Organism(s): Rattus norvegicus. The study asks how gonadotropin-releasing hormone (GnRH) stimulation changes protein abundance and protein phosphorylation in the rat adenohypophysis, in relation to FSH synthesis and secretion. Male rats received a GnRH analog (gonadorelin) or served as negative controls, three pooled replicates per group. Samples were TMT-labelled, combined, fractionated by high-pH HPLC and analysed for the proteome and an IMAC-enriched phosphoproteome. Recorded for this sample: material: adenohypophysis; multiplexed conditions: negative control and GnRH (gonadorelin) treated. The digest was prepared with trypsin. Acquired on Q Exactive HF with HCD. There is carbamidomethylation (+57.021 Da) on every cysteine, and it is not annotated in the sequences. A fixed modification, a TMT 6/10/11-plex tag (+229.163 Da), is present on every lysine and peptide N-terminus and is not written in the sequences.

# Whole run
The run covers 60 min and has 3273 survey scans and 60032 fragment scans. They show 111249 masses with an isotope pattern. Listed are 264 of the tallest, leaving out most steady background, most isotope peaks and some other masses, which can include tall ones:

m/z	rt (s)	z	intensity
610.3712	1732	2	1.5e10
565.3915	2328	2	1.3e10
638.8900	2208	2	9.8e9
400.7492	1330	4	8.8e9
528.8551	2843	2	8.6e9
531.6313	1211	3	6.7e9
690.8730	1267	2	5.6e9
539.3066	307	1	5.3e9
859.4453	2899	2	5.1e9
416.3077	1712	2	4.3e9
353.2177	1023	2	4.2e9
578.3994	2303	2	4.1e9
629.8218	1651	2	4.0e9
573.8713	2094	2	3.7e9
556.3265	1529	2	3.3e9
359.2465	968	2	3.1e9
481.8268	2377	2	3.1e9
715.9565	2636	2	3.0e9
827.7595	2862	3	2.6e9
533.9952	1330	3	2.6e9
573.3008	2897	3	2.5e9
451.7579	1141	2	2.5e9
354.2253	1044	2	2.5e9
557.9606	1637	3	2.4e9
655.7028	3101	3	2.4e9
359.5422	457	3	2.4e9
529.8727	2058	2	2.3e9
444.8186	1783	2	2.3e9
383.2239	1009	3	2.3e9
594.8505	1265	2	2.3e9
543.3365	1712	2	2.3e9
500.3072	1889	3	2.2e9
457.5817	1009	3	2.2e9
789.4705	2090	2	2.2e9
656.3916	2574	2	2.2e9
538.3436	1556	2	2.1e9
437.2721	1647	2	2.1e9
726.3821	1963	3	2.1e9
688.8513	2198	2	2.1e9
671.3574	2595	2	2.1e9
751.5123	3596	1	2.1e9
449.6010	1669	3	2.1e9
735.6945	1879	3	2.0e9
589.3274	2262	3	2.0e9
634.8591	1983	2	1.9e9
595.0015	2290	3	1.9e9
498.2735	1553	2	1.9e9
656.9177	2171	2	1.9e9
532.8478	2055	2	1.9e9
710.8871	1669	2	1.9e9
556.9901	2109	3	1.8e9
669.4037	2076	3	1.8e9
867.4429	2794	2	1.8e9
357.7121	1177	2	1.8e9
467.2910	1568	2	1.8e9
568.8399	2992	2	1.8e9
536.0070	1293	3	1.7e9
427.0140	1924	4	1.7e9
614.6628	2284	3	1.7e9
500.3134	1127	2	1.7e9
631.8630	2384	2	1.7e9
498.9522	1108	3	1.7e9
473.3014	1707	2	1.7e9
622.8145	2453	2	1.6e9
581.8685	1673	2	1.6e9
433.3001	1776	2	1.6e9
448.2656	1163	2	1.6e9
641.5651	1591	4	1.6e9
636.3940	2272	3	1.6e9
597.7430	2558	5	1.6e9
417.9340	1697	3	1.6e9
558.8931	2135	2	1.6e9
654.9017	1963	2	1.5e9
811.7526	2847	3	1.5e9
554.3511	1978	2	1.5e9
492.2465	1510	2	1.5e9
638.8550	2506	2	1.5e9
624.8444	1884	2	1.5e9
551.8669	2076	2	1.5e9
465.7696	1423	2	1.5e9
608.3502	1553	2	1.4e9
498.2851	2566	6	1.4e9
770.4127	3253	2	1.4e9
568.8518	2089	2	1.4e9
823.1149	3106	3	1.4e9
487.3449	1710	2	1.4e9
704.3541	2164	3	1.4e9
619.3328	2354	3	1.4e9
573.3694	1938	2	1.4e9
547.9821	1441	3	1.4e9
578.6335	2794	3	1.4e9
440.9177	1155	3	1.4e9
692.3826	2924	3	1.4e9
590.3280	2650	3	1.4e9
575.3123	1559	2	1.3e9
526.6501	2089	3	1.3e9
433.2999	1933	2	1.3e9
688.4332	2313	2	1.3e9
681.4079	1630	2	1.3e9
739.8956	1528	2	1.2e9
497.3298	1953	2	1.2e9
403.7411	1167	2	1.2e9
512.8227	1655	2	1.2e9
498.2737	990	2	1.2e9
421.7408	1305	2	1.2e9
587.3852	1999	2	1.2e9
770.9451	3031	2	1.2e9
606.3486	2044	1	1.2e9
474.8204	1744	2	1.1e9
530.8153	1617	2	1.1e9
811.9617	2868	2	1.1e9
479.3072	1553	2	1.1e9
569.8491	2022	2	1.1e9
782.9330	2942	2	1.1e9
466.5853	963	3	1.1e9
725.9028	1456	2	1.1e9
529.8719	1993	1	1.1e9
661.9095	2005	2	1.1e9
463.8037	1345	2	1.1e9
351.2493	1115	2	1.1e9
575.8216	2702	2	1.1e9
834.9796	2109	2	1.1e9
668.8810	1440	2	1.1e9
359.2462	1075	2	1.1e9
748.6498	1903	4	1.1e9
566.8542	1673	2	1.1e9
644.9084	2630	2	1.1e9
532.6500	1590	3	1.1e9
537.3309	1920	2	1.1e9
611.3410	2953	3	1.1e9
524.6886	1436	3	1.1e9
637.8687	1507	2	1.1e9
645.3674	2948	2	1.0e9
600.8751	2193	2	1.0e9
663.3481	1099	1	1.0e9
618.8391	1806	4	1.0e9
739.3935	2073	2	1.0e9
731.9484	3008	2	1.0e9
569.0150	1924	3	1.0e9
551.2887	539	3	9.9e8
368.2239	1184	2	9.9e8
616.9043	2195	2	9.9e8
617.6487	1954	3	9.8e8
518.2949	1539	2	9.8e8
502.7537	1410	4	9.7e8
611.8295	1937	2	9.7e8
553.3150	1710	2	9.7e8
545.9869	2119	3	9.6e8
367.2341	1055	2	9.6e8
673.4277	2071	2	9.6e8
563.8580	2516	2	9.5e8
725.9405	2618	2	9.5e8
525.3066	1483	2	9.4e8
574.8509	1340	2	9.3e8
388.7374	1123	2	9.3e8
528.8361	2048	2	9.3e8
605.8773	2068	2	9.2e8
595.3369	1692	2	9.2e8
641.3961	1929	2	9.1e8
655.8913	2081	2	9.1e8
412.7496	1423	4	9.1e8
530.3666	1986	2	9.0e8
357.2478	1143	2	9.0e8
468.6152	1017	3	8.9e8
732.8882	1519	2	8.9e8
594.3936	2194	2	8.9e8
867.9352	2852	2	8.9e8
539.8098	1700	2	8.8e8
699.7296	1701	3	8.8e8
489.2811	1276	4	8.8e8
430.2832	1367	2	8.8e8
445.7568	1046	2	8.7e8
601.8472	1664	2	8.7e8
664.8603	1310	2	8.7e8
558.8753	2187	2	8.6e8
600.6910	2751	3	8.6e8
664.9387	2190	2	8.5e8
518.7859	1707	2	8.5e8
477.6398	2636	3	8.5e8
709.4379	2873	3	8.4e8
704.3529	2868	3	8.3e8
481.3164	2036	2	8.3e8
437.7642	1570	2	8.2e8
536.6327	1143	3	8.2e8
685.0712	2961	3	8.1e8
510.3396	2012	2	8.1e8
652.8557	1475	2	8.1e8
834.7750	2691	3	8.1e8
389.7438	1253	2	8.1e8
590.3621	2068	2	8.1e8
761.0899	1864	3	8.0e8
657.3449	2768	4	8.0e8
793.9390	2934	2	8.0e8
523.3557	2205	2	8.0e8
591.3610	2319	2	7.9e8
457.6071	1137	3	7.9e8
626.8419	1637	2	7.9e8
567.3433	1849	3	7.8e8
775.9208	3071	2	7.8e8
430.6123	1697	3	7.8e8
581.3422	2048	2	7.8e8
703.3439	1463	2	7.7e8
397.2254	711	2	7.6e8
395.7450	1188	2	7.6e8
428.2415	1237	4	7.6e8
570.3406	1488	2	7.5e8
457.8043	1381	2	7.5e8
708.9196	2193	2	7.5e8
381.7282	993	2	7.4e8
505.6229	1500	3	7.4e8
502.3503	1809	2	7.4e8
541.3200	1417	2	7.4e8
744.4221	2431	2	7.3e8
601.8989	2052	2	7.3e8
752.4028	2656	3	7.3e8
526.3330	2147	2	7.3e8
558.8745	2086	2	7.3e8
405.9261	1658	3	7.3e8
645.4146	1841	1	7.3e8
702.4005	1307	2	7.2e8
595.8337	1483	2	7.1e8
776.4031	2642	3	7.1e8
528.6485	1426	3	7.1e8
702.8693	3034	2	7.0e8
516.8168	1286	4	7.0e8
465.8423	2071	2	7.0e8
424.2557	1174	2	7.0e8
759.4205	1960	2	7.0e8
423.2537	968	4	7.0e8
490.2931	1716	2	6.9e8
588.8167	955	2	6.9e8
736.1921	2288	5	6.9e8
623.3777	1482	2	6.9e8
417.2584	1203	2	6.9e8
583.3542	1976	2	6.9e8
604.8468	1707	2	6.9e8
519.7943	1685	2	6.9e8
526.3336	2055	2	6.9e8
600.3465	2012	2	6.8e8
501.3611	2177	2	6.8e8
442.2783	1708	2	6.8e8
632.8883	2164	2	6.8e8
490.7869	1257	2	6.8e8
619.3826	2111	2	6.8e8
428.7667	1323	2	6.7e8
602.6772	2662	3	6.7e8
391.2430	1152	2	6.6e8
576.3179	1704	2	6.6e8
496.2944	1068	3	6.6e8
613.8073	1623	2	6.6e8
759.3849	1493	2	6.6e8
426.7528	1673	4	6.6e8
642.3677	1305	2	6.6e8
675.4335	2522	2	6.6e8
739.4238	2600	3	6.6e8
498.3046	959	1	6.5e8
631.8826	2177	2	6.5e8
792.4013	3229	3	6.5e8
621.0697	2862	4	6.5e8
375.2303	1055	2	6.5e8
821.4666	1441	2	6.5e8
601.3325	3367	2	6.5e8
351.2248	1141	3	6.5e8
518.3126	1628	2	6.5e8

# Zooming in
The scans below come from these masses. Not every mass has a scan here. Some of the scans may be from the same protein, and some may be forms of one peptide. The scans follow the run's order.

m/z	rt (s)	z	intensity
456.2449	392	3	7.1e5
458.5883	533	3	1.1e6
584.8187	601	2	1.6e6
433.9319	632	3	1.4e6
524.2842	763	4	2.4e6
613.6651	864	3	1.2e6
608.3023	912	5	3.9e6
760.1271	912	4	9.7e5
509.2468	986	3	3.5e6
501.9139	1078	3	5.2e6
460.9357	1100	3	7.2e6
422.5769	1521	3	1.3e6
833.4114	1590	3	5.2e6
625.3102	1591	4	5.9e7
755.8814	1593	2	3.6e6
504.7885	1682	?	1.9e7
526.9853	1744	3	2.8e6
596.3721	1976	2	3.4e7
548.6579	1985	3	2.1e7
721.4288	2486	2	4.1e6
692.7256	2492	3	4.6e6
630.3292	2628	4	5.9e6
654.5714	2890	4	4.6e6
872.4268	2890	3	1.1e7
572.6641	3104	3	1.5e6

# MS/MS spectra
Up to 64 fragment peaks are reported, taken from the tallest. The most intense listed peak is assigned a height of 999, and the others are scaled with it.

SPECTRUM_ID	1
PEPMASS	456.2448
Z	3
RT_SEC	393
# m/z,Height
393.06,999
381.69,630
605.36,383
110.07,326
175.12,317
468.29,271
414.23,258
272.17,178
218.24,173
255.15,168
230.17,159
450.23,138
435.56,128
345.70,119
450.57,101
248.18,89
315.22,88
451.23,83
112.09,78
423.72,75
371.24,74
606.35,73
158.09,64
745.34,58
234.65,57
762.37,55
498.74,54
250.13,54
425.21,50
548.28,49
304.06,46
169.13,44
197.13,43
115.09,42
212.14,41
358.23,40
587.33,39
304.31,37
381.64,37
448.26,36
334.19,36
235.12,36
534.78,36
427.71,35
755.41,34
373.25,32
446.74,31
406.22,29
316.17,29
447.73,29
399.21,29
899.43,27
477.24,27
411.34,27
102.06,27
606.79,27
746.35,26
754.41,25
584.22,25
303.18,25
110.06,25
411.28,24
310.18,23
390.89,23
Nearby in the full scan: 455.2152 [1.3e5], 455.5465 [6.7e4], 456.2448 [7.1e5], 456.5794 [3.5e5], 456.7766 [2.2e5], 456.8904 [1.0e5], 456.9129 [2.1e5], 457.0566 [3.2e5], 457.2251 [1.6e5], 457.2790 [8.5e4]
Peptide call: RTCDHPVPR
Estimated confidence: 99%
Not ruled out: none in contention
Peak annotations:
* 110.07 = Imm-H
* 112.09 = Imm-R-17
* 158.09 = y1-17
* 169.13 = internal-PV-28
* 175.12 = y1
* 197.13 = internal-PV
* 230.17 = tag ion
* 234.65 = y4(2+)
* 235.12 = internal-HP
* 255.15 = y2-17
* 272.17 = y2
* 303.18 = y5(2+)
* 334.19 = internal-HPV
* 371.24 = y3
* 381.69 = b4(2+)
* 450.23 = b5(2+)
* 450.57 = precursor-17(3+)
* 468.29 = y4
* 498.74 = b6(2+)
* 548.28 = b7(2+)
* 605.36 = y5
* 745.34 = b4-17
* 762.37 = b4
* 899.43 = b5

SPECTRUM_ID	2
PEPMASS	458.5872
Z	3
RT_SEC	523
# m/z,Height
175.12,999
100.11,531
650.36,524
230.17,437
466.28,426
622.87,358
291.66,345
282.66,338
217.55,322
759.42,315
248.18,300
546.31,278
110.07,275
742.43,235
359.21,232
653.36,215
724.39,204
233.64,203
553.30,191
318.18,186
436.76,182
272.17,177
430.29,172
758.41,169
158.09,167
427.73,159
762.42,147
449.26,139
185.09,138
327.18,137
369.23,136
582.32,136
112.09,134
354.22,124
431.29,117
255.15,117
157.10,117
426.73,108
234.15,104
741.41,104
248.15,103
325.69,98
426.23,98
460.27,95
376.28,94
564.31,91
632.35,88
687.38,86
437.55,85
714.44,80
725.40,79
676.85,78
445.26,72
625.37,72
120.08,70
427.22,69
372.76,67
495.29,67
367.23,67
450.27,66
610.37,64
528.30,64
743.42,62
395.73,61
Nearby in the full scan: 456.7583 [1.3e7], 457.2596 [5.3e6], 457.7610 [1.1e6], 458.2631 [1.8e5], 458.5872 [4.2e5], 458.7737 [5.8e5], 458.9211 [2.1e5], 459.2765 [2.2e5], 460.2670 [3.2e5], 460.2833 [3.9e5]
Peptide call: HGASAAPSPPPR
Estimated confidence: 99%
Not ruled out: none in contention
Peak annotations:
* 110.07 = Imm-H
* 112.09 = Imm-R-17
* 157.10 = internal-PS-28
* 158.09 = y1-17
* 175.12 = y1
* 185.09 = internal-PS
* 230.17 = tag ion
* 233.64 = y4(2+)
* 248.15 = b3(2+)
* 255.15 = y2-17
* 272.17 = y2
* 282.66 = b4-18(2+)
* 291.66 = b4(2+)
* 318.18 = b5-18(2+)
* 325.69 = y6(2+)
* 327.18 = b5(2+)
* 367.23 = b1
* 369.23 = y3
* 449.26 = y4-17
* 466.28 = y4
* 495.29 = b3
* 553.30 = y5
* 564.31 = b4-18
* 582.32 = b4
* 625.37 = a5
* 632.35 = y6-18
* 650.36 = y6
* 653.36 = b5
* 687.38 = precursor(2+)
* 724.39 = b6

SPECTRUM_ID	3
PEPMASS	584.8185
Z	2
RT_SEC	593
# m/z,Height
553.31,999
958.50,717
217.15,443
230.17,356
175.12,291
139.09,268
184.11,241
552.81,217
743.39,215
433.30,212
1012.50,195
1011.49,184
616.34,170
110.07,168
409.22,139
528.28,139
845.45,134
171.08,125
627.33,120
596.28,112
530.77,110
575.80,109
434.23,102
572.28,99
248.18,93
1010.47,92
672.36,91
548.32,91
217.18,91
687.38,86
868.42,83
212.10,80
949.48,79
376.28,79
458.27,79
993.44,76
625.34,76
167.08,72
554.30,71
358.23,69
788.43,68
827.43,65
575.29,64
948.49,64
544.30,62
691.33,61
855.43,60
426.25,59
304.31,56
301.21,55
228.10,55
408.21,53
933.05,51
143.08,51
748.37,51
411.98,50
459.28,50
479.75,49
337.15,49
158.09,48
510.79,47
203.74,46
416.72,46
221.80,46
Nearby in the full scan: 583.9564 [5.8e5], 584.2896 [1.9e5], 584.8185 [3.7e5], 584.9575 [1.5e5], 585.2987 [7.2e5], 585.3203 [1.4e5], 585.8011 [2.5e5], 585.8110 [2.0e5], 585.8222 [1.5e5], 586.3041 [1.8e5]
Peptide call: AGGEAGAPPGR
Estimated confidence: 90%
Not ruled out: none in contention
Peak annotations:
* 158.09 = y1-17
* 175.12 = y1
* 230.17 = tag ion
* 301.21 = b1
* 358.23 = b2
* 409.22 = y4-17
* 426.25 = y4
* 544.30 = b4
* 554.30 = y6
* 625.34 = y7
* 672.36 = b6
* 743.39 = b7
* 868.42 = y10

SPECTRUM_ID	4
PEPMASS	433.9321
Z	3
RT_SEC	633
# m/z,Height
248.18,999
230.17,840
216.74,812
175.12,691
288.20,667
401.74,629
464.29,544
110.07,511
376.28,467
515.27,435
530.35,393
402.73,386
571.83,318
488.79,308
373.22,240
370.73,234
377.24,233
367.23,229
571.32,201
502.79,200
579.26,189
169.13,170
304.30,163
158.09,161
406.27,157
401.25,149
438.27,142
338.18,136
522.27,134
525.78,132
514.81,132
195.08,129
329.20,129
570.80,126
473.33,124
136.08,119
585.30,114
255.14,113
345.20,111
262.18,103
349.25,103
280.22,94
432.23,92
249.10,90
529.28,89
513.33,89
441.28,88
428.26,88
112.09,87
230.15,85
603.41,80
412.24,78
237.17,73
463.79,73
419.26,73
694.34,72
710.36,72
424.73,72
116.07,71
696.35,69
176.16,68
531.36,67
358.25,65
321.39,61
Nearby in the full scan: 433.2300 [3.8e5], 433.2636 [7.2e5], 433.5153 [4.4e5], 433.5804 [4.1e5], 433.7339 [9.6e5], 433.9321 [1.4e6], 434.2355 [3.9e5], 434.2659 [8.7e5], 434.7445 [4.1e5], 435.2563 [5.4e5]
Peptide call: KQPDTPR
Estimated confidence: 30%
Not ruled out: none in contention
Peak annotations:
* 112.09 = Imm-R-17
* 158.09 = y1-17
* 175.12 = y1
* 230.17 = tag ion
* 255.14 = y2-17
* 349.25 = b2-18(2+)
* 358.25 = b2(2+)
* 373.22 = y3
* 428.26 = precursor-17(3+)
* 464.29 = b4(2+)
* 514.81 = b5(2+)
* 585.30 = y5

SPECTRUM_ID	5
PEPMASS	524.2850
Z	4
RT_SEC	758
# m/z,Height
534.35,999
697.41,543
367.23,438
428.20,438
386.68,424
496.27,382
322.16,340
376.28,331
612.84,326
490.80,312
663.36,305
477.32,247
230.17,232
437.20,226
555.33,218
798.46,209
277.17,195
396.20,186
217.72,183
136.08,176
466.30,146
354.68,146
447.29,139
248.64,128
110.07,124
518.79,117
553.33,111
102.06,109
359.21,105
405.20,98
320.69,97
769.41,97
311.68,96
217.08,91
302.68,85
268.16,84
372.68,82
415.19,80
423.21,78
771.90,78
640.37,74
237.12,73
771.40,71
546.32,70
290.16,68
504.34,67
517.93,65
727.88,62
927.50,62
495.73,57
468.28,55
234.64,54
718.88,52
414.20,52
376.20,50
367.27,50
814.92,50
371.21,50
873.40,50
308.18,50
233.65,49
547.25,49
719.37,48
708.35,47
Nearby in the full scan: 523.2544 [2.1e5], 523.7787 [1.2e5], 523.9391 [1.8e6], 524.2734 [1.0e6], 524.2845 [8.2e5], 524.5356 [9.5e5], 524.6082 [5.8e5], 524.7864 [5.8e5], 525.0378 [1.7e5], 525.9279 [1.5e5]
Peptide call: HVSSETDESCKK
Estimated confidence: 99%
Not ruled out: none in contention
Peak annotations:
* 102.06 = Imm-E
* 110.07 = Imm-H
* 230.17 = tag ion
* 233.65 = b2(2+)
* 268.16 = b3-18(2+)
* 277.17 = b3(2+)
* 311.68 = b4-18(2+)
* 320.69 = b4(2+)
* 367.23 = b1
* 367.27 = y2(2+)
* 376.20 = b5-18(2+)
* 376.28 = y1
* 447.29 = y3(2+)
* 466.30 = b2
* 490.80 = y4(2+)
* 546.32 = y5-18(2+)
* 553.33 = b3
* 555.33 = y5(2+)
* 612.84 = y6(2+)
* 640.37 = b4
* 663.36 = y7(2+)
* 718.88 = y8-18(2+)
* 719.37 = y8-17(2+)
* 727.88 = y8(2+)
* 769.41 = b5
* 771.40 = y9(2+)
* 771.90 = y9(2+) iso1
* 814.92 = y10(2+)

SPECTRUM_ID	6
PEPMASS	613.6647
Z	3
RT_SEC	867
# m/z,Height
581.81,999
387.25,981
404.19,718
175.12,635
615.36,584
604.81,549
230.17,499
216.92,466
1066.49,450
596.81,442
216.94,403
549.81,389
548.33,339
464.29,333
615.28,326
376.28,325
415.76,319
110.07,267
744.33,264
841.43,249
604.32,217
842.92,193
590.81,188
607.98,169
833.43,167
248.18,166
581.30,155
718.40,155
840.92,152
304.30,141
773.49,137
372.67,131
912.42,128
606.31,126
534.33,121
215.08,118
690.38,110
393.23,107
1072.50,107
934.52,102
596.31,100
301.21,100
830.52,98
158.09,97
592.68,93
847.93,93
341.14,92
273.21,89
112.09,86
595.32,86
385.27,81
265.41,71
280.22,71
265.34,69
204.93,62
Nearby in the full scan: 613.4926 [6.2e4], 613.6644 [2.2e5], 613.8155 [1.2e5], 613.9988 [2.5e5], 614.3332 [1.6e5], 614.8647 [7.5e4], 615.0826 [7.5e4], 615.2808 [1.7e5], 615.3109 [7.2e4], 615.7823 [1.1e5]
Peptide call: KADGPPAPQDGGDR
Estimated confidence: 90%
Not ruled out: none in contention
Peak annotations:
* 112.09 = Imm-R-17
* 158.09 = y1-17
* 175.12 = y1
* 230.17 = tag ion
* 341.14 = internal-PQD
* 372.67 = y7(2+)
* 387.25 = b3(2+)
* 404.19 = y4
* 415.76 = b4(2+)
* 464.29 = b5(2+)
* 548.33 = b7(2+)
* 607.98 = precursor-17(3+)
* 718.40 = b10(2+)
* 744.33 = y7
* 773.49 = b3
* 830.52 = b4
* 912.42 = y9
* 1066.49 = y11

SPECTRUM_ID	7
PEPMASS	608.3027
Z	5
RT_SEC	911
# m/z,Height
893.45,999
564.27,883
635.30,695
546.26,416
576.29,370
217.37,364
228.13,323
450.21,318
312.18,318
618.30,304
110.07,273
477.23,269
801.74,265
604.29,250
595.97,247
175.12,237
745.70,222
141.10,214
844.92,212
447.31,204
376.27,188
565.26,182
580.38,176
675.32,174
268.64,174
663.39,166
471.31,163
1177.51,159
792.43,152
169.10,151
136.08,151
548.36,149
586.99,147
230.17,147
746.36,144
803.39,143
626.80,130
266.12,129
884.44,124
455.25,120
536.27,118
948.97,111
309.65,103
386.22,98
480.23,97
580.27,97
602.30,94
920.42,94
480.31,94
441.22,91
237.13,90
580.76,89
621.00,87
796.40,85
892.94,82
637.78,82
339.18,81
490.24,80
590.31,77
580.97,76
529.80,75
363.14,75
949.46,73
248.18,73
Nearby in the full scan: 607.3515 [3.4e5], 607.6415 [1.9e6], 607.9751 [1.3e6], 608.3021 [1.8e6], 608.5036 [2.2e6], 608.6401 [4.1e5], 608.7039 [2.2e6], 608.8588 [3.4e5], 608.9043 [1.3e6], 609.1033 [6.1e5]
Peptide call: SCSAPAPSHQPPGKPCSGTAYEHR
Estimated confidence: 99%
Not ruled out: none in contention
Peak annotations:
* 110.07 = Imm-H
* 136.08 = Imm-Y
* 141.10 = internal-AP-28
* 169.10 = internal-AP
* 175.12 = y1
* 230.17 = tag ion
* 266.12 = internal-HQ
* 312.18 = y2
* 441.22 = y3
* 450.21 = internal-PSHQ
* 477.23 = b2
* 490.24 = internal-PAPSH
* 536.27 = a3
* 546.26 = b3-18
* 564.27 = b3
* 595.97 = y14(3+)
* 604.29 = y4
* 618.30 = internal-PAPSHQ
* 621.00 = b14(3+)
* 626.80 = b10(2+)
* 635.30 = b4
* 675.32 = y5
* 745.70 = y18(3+)
* 796.40 = y12(2+)
* 801.74 = y20(3+)
* 803.39 = b6
* 844.92 = y13(2+)
* 884.44 = y14-18(2+)
* 893.45 = y14(2+)
* 920.42 = y8
* 948.97 = y15-17(2+)
* 1177.51 = y10

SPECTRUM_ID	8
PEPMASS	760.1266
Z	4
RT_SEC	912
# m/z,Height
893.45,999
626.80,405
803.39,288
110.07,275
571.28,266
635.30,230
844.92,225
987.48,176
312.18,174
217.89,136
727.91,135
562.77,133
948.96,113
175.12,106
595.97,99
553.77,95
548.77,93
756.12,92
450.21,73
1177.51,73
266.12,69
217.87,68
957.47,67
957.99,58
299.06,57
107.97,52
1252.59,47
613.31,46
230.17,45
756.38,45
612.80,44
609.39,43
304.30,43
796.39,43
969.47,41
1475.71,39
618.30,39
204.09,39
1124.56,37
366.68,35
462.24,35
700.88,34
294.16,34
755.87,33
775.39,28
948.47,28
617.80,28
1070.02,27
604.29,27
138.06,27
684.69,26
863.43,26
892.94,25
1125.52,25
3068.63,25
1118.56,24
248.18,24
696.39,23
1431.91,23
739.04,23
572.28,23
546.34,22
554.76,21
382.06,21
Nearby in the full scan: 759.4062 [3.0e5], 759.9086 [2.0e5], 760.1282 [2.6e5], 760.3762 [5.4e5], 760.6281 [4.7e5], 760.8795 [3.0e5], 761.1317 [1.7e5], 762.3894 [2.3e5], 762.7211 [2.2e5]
Same neutral mass as scan 7, at another charge and at about the same time. The peaks in common include scan 7's b6, b10(2+), y1, y2, y10, y13(2+), y14(2+) and y14(3+).
Peptide call: SCSAPAPSHQPPGKPCSGTAYEHR
Estimated confidence: 90%
Not ruled out: none in contention
Peak annotations:
* 110.07 = Imm-H
* 175.12 = y1
* 230.17 = tag ion
* 266.12 = internal-HQ
* 312.18 = y2
* 450.21 = internal-PSHQ
* 553.77 = b9-18(2+)
* 562.77 = b9(2+)
* 595.97 = y14(3+)
* 609.39 = internal-PPGK
* 617.80 = b10-18(2+)
* 618.30 = b10-18(2+) iso1
* 626.80 = b10(2+)
* 635.30 = b4
* 755.87 = precursor-17(4+)
* 756.12 = precursor-17(4+) iso1
* 756.38 = precursor-17(4+) iso2
* 803.39 = b6
* 844.92 = y13(2+)
* 893.45 = y14(2+)
* 948.47 = y15-18(2+)
* 948.96 = y15-17(2+)
* 969.47 = b8-18
* 987.48 = b8
* 1177.51 = y10
* 1252.59 = b10

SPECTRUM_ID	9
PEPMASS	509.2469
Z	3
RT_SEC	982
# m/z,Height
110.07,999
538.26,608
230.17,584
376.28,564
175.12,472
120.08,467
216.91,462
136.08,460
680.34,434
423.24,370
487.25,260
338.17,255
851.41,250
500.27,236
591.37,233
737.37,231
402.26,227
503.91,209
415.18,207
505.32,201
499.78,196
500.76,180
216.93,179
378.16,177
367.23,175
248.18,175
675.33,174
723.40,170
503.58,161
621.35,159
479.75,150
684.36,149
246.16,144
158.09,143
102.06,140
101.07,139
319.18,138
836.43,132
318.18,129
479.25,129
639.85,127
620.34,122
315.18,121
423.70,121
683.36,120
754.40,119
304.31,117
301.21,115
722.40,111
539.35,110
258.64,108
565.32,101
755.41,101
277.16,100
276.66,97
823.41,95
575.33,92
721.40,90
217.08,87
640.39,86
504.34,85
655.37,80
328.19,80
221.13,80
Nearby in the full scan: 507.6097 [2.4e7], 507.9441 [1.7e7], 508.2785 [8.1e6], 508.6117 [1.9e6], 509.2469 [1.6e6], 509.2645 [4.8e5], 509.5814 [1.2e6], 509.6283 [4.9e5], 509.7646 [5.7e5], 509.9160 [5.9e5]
Peptide call: ATYDGNHDTFR
Estimated confidence: 99%
Not ruled out: none in contention
Peak annotations:
* 110.07 = Imm-H
* 120.08 = Imm-F
* 136.08 = Imm-Y
* 158.09 = y1-17
* 175.12 = y1
* 217.08 = internal-DT
* 230.17 = tag ion
* 301.21 = b1
* 338.17 = y5(2+)
* 402.26 = b2
* 415.18 = y7-17(2+)
* 423.24 = y3
* 423.70 = y7(2+)
* 503.58 = precursor-17(3+)
* 503.91 = precursor-17(3+) iso1
* 538.26 = y4
* 565.32 = b3
* 675.33 = y5
* 680.34 = b4
* 737.37 = b5
* 823.41 = a6
* 851.41 = b6

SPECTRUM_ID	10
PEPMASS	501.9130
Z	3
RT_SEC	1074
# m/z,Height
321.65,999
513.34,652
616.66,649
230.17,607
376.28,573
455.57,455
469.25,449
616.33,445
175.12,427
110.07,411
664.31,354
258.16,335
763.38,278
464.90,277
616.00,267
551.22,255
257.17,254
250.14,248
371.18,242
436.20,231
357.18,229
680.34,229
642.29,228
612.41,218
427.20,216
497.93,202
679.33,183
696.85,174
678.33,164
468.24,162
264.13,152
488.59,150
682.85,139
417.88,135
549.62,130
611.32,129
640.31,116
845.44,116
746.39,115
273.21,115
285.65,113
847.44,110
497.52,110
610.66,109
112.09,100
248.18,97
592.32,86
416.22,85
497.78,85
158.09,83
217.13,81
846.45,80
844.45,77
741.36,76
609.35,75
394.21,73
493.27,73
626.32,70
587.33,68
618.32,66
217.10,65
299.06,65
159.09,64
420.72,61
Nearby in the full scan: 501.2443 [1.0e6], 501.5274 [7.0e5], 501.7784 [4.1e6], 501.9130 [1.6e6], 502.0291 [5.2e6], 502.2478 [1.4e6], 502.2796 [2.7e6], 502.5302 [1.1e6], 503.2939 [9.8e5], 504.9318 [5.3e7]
Peptide call: CHDVVIDTCR
Estimated confidence: 99%
Not ruled out: none in contention
Peak annotations:
* 110.07 = Imm-H
* 112.09 = Imm-R-17
* 158.09 = y1-17
* 175.12 = y1
* 230.17 = tag ion
* 264.13 = b2(2+)
* 321.65 = b3(2+)
* 371.18 = b4(2+)
* 420.72 = b5(2+)
* 436.20 = y3
* 551.22 = y4
* 642.29 = b3
* 664.31 = y5
* 741.36 = b4
* 763.38 = y6

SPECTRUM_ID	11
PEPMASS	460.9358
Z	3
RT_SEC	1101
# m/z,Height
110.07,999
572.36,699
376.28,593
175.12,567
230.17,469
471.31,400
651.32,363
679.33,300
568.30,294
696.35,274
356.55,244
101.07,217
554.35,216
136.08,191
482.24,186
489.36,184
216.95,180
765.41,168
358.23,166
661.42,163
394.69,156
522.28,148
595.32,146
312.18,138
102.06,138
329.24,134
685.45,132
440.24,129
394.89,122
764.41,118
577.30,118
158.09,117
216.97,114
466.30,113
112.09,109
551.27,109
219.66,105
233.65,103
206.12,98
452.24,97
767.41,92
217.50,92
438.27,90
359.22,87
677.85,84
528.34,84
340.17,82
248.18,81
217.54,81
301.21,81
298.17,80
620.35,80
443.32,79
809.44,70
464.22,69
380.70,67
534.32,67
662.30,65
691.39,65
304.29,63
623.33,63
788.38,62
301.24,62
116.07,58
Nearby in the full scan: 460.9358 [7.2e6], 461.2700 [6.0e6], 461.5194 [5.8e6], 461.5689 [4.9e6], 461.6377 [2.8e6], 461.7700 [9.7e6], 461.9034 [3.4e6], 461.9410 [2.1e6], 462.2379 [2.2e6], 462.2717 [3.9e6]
Peptide call: AGLTLQQQHR
Estimated confidence: 99%
Not ruled out: none in contention
Peak annotations:
* 101.07 = Imm-Q
* 110.07 = Imm-H
* 112.09 = Imm-R-17
* 158.09 = y1-17
* 175.12 = y1
* 230.17 = tag ion
* 301.21 = b1
* 312.18 = y2
* 340.17 = y5-17(2+)
* 358.23 = b2
* 440.24 = y3
* 443.32 = a3
* 471.31 = b3
* 551.27 = y4-17
* 554.35 = b4-18
* 568.30 = y4
* 572.36 = b4
* 679.33 = y5-17
* 685.45 = b5
* 696.35 = y5
* 809.44 = y6

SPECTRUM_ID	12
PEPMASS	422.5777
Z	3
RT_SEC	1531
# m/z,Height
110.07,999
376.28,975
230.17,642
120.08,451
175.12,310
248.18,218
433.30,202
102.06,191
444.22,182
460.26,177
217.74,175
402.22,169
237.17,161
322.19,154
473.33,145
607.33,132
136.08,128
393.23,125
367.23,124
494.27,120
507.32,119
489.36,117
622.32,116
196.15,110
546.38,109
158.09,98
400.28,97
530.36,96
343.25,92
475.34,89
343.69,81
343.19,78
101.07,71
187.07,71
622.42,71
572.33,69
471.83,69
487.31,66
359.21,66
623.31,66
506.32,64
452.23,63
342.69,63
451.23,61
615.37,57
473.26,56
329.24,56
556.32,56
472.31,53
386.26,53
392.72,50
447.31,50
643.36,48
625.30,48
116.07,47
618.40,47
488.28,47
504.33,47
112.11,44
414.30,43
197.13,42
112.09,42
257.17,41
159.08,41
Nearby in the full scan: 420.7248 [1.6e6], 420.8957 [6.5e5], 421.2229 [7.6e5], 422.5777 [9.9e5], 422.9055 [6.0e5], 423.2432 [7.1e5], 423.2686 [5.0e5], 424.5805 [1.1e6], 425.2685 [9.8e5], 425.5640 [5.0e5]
Peptide call: ETFEGPK
Estimated confidence: 95%
Not ruled out: none in contention
Peak annotations:
* 102.06 = Imm-E
* 120.08 = Imm-F
* 230.17 = tag ion
* 237.17 = y2(2+)
* 359.21 = b1
* 376.28 = y1
* 460.26 = b2
* 473.33 = y2
* 530.36 = y3
* 607.33 = b3

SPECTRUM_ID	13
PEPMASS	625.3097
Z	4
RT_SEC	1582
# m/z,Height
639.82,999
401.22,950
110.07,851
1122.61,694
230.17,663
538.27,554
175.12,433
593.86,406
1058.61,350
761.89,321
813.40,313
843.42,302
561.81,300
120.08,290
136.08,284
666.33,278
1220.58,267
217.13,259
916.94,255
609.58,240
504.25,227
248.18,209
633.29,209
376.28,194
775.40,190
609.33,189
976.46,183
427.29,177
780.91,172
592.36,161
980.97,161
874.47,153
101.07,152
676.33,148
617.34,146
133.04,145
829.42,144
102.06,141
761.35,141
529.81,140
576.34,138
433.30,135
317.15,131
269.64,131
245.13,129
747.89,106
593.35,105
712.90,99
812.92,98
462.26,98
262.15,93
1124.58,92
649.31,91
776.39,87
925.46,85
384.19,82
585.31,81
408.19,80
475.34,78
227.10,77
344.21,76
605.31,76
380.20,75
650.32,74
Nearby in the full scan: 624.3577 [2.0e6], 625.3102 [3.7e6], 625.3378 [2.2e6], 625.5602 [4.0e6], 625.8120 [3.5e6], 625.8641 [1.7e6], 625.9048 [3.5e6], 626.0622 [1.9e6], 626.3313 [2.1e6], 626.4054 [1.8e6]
Peptide call: NCEQCKPFYFQHPER
Estimated confidence: 99%
Not ruled out: none in contention
Peak annotations:
* 101.07 = Imm-Q
* 102.06 = Imm-E
* 110.07 = Imm-H
* 120.08 = Imm-F
* 133.04 = Imm-C(cam)
* 136.08 = Imm-Y
* 175.12 = y1
* 217.13 = internal-PF-28
* 227.10 = internal-PE
* 230.17 = tag ion
* 245.13 = internal-PF
* 269.64 = y4(2+)
* 344.21 = b1
* 384.19 = y3-17
* 401.22 = y3
* 408.19 = internal-PFY
* 504.25 = b2
* 538.27 = y4
* 633.29 = b3
* 639.82 = b6(2+)
* 649.31 = y5-17
* 666.33 = y5
* 761.35 = b4
* 761.89 = b8(2+)
* 775.40 = internal-EQCK
* 780.91 = y10-17(2+)
* 813.40 = y6
* 843.42 = b9(2+)
* 916.94 = b10(2+)
* 976.46 = y7
* 980.97 = b11(2+)
* 1220.58 = y9

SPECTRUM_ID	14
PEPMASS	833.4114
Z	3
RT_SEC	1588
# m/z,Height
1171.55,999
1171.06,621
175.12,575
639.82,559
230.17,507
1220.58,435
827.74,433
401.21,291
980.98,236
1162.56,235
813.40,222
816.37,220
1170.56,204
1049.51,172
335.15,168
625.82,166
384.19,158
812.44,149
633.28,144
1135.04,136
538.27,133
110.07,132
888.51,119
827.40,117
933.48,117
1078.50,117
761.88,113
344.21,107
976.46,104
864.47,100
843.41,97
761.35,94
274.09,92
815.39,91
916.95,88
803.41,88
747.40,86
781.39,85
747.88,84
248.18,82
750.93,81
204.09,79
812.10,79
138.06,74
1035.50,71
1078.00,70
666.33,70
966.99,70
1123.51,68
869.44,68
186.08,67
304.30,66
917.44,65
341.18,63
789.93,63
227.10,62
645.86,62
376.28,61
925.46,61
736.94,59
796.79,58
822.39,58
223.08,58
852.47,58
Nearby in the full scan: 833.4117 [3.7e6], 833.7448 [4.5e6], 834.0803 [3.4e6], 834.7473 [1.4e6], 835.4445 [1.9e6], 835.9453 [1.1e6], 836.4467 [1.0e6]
Same neutral mass as scan 13, in a different charge state and at about the same time. The peaks in common include scan 13's b11(2+), y1, y3, y4, y5, y6, y7 and y9.
Peptide call: NCEQCKPFYFQHPER
Estimated confidence: 99%
Not ruled out: none in contention
Peak annotations:
* 110.07 = Imm-H
* 175.12 = y1
* 227.10 = internal-PE
* 230.17 = tag ion
* 344.21 = b1
* 384.19 = y3-17
* 401.21 = y3
* 538.27 = y4
* 633.28 = b3
* 639.82 = b6(2+)
* 666.33 = y5
* 761.35 = b4
* 761.88 = b8(2+)
* 813.40 = y6
* 827.40 = precursor-18(3+)
* 827.74 = precursor-17(3+)
* 843.41 = b9(2+)
* 869.44 = y11(2+)
* 916.95 = b10(2+)
* 933.48 = y12(2+)
* 976.46 = y7
* 980.98 = b11(2+)
* 1049.51 = b12(2+)
* 1078.00 = y14(2+)
* 1078.50 = y14(2+) iso1
* 1123.51 = y8
* 1162.56 = b14(2+)
* 1220.58 = y9

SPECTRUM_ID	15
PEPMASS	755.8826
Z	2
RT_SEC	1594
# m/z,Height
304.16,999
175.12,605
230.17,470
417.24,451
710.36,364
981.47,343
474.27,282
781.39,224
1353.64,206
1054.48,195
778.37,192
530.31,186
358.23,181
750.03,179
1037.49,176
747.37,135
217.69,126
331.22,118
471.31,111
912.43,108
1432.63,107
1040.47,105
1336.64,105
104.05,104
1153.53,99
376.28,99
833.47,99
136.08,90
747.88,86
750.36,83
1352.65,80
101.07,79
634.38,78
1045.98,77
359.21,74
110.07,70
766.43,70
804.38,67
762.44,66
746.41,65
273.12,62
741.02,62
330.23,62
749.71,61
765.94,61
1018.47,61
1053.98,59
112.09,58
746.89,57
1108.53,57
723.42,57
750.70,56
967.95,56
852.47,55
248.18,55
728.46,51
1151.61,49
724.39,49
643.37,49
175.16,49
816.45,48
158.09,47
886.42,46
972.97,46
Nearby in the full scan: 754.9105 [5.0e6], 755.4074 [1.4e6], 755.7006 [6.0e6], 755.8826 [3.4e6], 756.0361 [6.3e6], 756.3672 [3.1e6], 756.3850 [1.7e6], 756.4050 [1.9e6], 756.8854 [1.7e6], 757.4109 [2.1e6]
Peptide call: QLYQCDAIDR
Estimated confidence: 99%
Not ruled out: none in contention
Peak annotations:
* 101.07 = Imm-Q
* 112.09 = Imm-R-17
* 136.08 = Imm-Y
* 158.09 = y1-17
* 175.12 = y1
* 230.17 = tag ion
* 273.12 = y2-17
* 330.23 = a1
* 358.23 = b1
* 471.31 = b2
* 474.27 = y4
* 634.38 = b3
* 747.37 = precursor-17(2+)
* 762.44 = b4
* 1037.49 = b6
* 1108.53 = b7
* 1153.53 = y9
* 1336.64 = b9

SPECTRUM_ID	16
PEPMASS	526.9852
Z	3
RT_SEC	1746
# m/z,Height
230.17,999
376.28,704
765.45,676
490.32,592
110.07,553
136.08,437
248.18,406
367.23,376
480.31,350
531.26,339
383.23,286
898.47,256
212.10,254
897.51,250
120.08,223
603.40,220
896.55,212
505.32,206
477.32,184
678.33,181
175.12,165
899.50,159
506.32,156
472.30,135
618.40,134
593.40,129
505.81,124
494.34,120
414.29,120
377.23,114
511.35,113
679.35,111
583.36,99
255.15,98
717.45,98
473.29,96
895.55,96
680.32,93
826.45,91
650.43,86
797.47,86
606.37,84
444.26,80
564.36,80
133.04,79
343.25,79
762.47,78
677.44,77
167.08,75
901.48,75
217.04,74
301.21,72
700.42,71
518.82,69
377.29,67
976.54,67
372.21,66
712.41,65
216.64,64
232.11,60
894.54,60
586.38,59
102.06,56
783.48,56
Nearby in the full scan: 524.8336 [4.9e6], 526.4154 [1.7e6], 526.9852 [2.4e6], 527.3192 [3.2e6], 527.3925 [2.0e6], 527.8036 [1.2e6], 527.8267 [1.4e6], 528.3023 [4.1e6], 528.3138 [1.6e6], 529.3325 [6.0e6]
Peptide call: HILGDPNLNK
Estimated confidence: 99%
Not ruled out: none in contention
Peak annotations:
* 110.07 = Imm-H
* 230.17 = tag ion
* 367.23 = b1
* 376.28 = y1
* 383.23 = b5(2+)
* 473.29 = y2-17
* 480.31 = b2
* 490.32 = y2
* 586.38 = y3-17
* 593.40 = b3
* 603.40 = y3
* 700.42 = y4-17
* 717.45 = y4
* 765.45 = b5
* 797.47 = y5-17
* 976.54 = b7

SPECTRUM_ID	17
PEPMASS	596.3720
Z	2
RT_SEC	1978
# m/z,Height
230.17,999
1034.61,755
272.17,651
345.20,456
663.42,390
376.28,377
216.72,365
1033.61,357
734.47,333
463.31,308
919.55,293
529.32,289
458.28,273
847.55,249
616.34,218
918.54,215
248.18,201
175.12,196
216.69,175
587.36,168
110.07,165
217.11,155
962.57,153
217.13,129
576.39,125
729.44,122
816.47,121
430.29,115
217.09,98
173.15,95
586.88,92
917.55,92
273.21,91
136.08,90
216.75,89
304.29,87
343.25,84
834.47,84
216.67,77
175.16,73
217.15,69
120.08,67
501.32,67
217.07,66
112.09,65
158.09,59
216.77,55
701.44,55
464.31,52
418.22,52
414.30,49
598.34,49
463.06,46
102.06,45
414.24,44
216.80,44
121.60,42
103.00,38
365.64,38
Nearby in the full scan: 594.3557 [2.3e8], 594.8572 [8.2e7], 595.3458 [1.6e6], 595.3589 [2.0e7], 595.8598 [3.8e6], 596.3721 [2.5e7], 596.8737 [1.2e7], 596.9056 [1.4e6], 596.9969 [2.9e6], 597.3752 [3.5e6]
Peptide call: DLASLSK
Estimated confidence: 99%
Not ruled out: none in contention
Peak annotations:
* 230.17 = tag ion
* 345.20 = b1
* 376.28 = y1
* 430.29 = a2
* 458.28 = b2
* 463.31 = y2
* 501.32 = a3
* 529.32 = b3
* 576.39 = y3
* 587.36 = precursor-18(2+)
* 598.34 = b4-18
* 616.34 = b4
* 663.42 = y4
* 701.44 = a5
* 729.44 = b5
* 734.47 = y5
* 816.47 = b6
* 847.55 = y6

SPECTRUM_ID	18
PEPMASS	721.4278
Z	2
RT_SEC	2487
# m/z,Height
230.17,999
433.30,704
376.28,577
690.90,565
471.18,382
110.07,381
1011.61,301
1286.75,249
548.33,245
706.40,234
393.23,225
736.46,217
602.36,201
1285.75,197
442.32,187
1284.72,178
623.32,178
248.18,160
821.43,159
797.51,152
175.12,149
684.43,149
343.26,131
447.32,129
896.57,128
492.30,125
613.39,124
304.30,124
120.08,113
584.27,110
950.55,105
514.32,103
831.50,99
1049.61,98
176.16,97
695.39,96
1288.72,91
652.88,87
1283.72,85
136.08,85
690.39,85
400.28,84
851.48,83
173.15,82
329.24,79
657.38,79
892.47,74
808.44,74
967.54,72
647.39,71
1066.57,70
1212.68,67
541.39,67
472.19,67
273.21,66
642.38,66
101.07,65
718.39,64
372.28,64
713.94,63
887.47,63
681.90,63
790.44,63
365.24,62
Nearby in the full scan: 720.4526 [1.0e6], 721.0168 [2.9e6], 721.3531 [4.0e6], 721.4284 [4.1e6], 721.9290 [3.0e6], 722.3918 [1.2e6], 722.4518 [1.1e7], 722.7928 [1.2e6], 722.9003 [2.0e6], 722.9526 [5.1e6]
Peptide call: YVVDGGFVK
Estimated confidence: 99%
Not ruled out: none in contention
Peak annotations:
* 120.08 = Imm-F
* 136.08 = Imm-Y
* 230.17 = tag ion
* 365.24 = a1
* 376.28 = y1
* 393.23 = b1
* 492.30 = b2
* 706.40 = b4
* 736.46 = y5
* 851.48 = y6
* 950.55 = y7
* 1049.61 = y8
* 1066.57 = b8

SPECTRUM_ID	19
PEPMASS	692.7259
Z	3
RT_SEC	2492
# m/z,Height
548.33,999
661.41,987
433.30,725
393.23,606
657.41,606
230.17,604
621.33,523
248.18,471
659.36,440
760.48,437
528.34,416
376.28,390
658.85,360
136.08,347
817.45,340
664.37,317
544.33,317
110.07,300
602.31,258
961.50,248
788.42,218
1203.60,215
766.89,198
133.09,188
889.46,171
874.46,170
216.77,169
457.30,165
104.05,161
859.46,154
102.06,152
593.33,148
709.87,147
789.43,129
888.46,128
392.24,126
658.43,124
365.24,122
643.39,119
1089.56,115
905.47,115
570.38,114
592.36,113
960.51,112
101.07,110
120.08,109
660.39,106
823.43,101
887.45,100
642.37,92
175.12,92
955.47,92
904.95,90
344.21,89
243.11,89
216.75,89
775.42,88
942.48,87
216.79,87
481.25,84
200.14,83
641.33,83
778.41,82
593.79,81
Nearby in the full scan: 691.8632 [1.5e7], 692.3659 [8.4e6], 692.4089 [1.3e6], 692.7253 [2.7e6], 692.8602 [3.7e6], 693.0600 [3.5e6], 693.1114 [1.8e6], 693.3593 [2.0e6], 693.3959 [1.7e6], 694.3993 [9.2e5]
Peptide call: QSVLCGSQNIVLN[Deamidated]GK
Estimated confidence: 98%
Not ruled out: none in contention
Peak annotations:
* 101.07 = Imm-Q
* 230.17 = tag ion
* 376.28 = y1
* 433.30 = y2
* 544.33 = b3
* 548.33 = y3
* 657.41 = b4
* 661.41 = y4
* 760.48 = y5
* 817.45 = b5
* 874.46 = b6
* 961.50 = b7
* 1089.56 = b8
* 1203.60 = b9

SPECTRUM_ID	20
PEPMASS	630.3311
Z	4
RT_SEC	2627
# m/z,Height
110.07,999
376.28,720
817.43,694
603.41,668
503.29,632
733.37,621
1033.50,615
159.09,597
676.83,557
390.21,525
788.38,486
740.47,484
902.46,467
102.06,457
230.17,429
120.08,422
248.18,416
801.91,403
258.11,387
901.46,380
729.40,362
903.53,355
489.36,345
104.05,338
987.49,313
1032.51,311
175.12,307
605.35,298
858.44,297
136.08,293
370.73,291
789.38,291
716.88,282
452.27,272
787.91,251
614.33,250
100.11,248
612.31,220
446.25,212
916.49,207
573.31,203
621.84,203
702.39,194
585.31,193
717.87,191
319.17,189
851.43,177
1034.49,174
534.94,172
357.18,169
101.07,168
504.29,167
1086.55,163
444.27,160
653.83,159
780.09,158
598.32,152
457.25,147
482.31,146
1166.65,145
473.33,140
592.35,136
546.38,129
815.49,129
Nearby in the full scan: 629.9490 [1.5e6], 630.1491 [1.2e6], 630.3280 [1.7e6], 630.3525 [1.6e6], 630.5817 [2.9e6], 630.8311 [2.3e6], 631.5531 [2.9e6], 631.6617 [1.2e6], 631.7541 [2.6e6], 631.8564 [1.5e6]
Peptide call: DVEGVEEVHELHVWQLAGSR
Estimated confidence: 99%
Not ruled out: none in contention
Peak annotations:
* 101.07 = Imm-Q
* 102.06 = Imm-E
* 110.07 = Imm-H
* 159.09 = Imm-W
* 175.12 = y1
* 230.17 = tag ion
* 319.17 = y3
* 390.21 = y4
* 444.27 = b2
* 503.29 = y5
* 534.94 = b12(3+)
* 573.31 = b3
* 612.31 = b9(2+)
* 614.33 = y6-17
* 676.83 = b10(2+)
* 716.88 = y12(2+)
* 729.40 = b5
* 733.37 = b11(2+)
* 801.91 = b12(2+)
* 817.43 = y7
* 851.43 = b13(2+)
* 858.44 = b6
* 987.49 = b7
* 1086.55 = b8
* 1166.65 = y10

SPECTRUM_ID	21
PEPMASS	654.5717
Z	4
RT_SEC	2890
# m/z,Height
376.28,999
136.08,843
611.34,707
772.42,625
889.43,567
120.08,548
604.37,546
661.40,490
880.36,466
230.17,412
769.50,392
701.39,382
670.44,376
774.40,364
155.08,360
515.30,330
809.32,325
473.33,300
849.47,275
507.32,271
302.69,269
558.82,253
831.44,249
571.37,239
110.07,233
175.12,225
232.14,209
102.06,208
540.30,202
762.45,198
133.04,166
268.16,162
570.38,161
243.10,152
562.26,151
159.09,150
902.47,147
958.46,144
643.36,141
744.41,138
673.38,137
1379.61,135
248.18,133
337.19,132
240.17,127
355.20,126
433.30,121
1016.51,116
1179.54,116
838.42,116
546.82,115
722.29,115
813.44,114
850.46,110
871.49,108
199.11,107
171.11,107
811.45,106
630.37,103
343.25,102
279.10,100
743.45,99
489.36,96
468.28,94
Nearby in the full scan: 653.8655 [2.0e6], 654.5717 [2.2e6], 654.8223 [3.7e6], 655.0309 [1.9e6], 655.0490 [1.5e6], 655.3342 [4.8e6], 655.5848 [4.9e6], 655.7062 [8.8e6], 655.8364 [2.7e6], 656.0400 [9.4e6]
Peptide call: YFAYDCESSFPGISTGPMK
Estimated confidence: 99%
Not ruled out: none in contention
Peak annotations:
* 102.06 = Imm-E
* 120.08 = Imm-F
* 133.04 = Imm-C(cam)
* 136.08 = Imm-Y
* 155.08 = internal-PG
* 171.11 = internal-GI
* 230.17 = tag ion
* 268.16 = internal-PGI
* 279.10 = internal-YD
* 302.69 = y3(2+)
* 355.20 = internal-PGIS
* 376.28 = y1
* 507.32 = y2
* 540.30 = b2
* 558.82 = y9(2+)
* 604.37 = y3
* 611.34 = b3
* 661.40 = y4
* 762.45 = y5
* 774.40 = b4
* 849.47 = y6
* 889.43 = b5
Probable second peptide in the scan: DVAWAPSIGLPTSTIASCSQDGR, 4+, precursor 655.34. Ions: y1 175.12, y2 232.14, b3 515.30, b4 701.39, y6 722.29, b5 772.42, y7 809.32, y8 880.36

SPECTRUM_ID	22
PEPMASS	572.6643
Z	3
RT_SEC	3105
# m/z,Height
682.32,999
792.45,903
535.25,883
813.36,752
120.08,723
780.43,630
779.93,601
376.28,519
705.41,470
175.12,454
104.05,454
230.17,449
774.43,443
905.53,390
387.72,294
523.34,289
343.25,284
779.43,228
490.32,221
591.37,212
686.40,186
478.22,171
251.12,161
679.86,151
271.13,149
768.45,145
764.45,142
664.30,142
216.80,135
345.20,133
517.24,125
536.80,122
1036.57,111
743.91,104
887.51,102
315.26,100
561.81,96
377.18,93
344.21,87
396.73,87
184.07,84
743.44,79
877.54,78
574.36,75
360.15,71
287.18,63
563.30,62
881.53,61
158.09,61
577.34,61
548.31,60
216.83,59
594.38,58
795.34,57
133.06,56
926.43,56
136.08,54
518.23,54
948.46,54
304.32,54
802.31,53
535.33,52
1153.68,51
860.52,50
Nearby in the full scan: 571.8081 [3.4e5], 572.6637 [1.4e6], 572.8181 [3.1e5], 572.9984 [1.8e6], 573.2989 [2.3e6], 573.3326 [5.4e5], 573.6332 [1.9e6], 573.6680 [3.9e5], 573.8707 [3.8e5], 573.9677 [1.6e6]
Peptide call: DFAPVIVEAFK + a sodium ion in place of a proton (+21.982 Da) (site open)
Estimated confidence: 30%
Not ruled out: none in contention
Peak annotations:
* 120.08 = Imm-F
* 230.17 = tag ion
* 345.20 = b1
* 376.28 = y1
* 523.34 = y2
* 563.30 = b3
* 577.34 = y8(2+)
* 594.38 = y3
* 686.40 = y10(2+)
* 1153.68 = y8

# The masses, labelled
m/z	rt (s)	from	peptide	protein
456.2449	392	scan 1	RTCDHPVPR	Cfp
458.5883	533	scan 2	HGASAAPSPPPR	Tbc1d10b
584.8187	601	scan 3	AGGEAGAPPGR	Slc30a1
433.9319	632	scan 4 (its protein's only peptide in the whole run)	KQPDTPR (only a guess)	Spen, if the peptide is right (rests on one peptide)
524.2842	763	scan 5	HVSSETDESCKK	Regulation of nuclear pre-mRNA domain-containing protein 1A (A6J2K6)
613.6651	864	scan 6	KADGPPAPQDGGDR	Tbc1d10b
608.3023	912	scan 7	SCSAPAPSHQPPGKPCSGTAYEHR	Cfp
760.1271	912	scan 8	SCSAPAPSHQPPGKPCSGTAYEHR	Cfp
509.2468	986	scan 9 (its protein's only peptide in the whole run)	ATYDGNHDTFR	Kdelr2 (or a close relative) (rests on one peptide)
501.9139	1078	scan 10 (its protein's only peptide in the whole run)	CHDVVIDTCR	Vipas39 (rests on one peptide)
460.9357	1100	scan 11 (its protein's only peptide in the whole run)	AGLTLQQQHR	Esr1 (rests on one peptide)
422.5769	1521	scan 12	ETFEGPK	Dhx40
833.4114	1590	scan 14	NCEQCKPFYFQHPER	Lamb1
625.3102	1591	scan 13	NCEQCKPFYFQHPER	Lamb1
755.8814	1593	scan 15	QLYQCDAIDR	Dhx40
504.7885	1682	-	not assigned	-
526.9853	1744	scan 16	HILGDPNLNK	Dhx40
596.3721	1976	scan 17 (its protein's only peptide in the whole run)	DLASLSK	Fam114a2 (rests on one peptide)
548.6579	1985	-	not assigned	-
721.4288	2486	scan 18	YVVDGGFVK	Dhx40
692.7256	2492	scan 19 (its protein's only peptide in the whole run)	QSVLCGSQNIVLN[Deamidated]GK	Dctn5 (rests on one peptide)
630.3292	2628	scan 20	DVEGVEEVHELHVWQLAGSR	Slc30a1
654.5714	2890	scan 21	YFAYDCESSFPGISTGPMK	Lamb1
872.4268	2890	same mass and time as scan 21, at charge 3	YFAYDCESSFPGISTGPMK	Lamb1
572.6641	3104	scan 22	DFAPVIVEAFK and a sodium ion in place of a proton (+21.982 Da), position not fixed by the fragments (only a guess)	Regulation of nuclear pre-mRNA domain-containing protein 1A (A6J2K6), if the peptide is right

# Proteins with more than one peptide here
- Scans 1, 7 and 8: 2 peptides of Complement factor properdin (Cfp, A0ABZ3NNK5). These scans cover residues 247-270 and 306-314 of its 493 residues.
- Scans 2 and 6: 2 peptides of TBC1 domain family, member 10b (Predicted) (Tbc1d10b, A6I9M3). These scans cover residues 15-26 and 771-784 of its 795 residues.
- Scans 3 and 20: 2 peptides of Proton-coupled zinc antiporter SLC30A1 (Slc30a1, Q62720). These scans cover residues 167-177 and 361-380 of its 507 residues.
- Scans 12, 15, 16 and 18: 4 peptides of Probable ATP-dependent RNA helicase DHX40 (Dhx40, Q5XI69). These scans cover residues 157-166, 359-367, 466-475 and 609-615 of its 779 residues.
- Scans 13, 14 and 21: 2 peptides of Laminin subunit beta-1 (Lamb1, A0A8I5ZQ25). These scans cover residues 213-231 and 421-435 of its 1834 residues.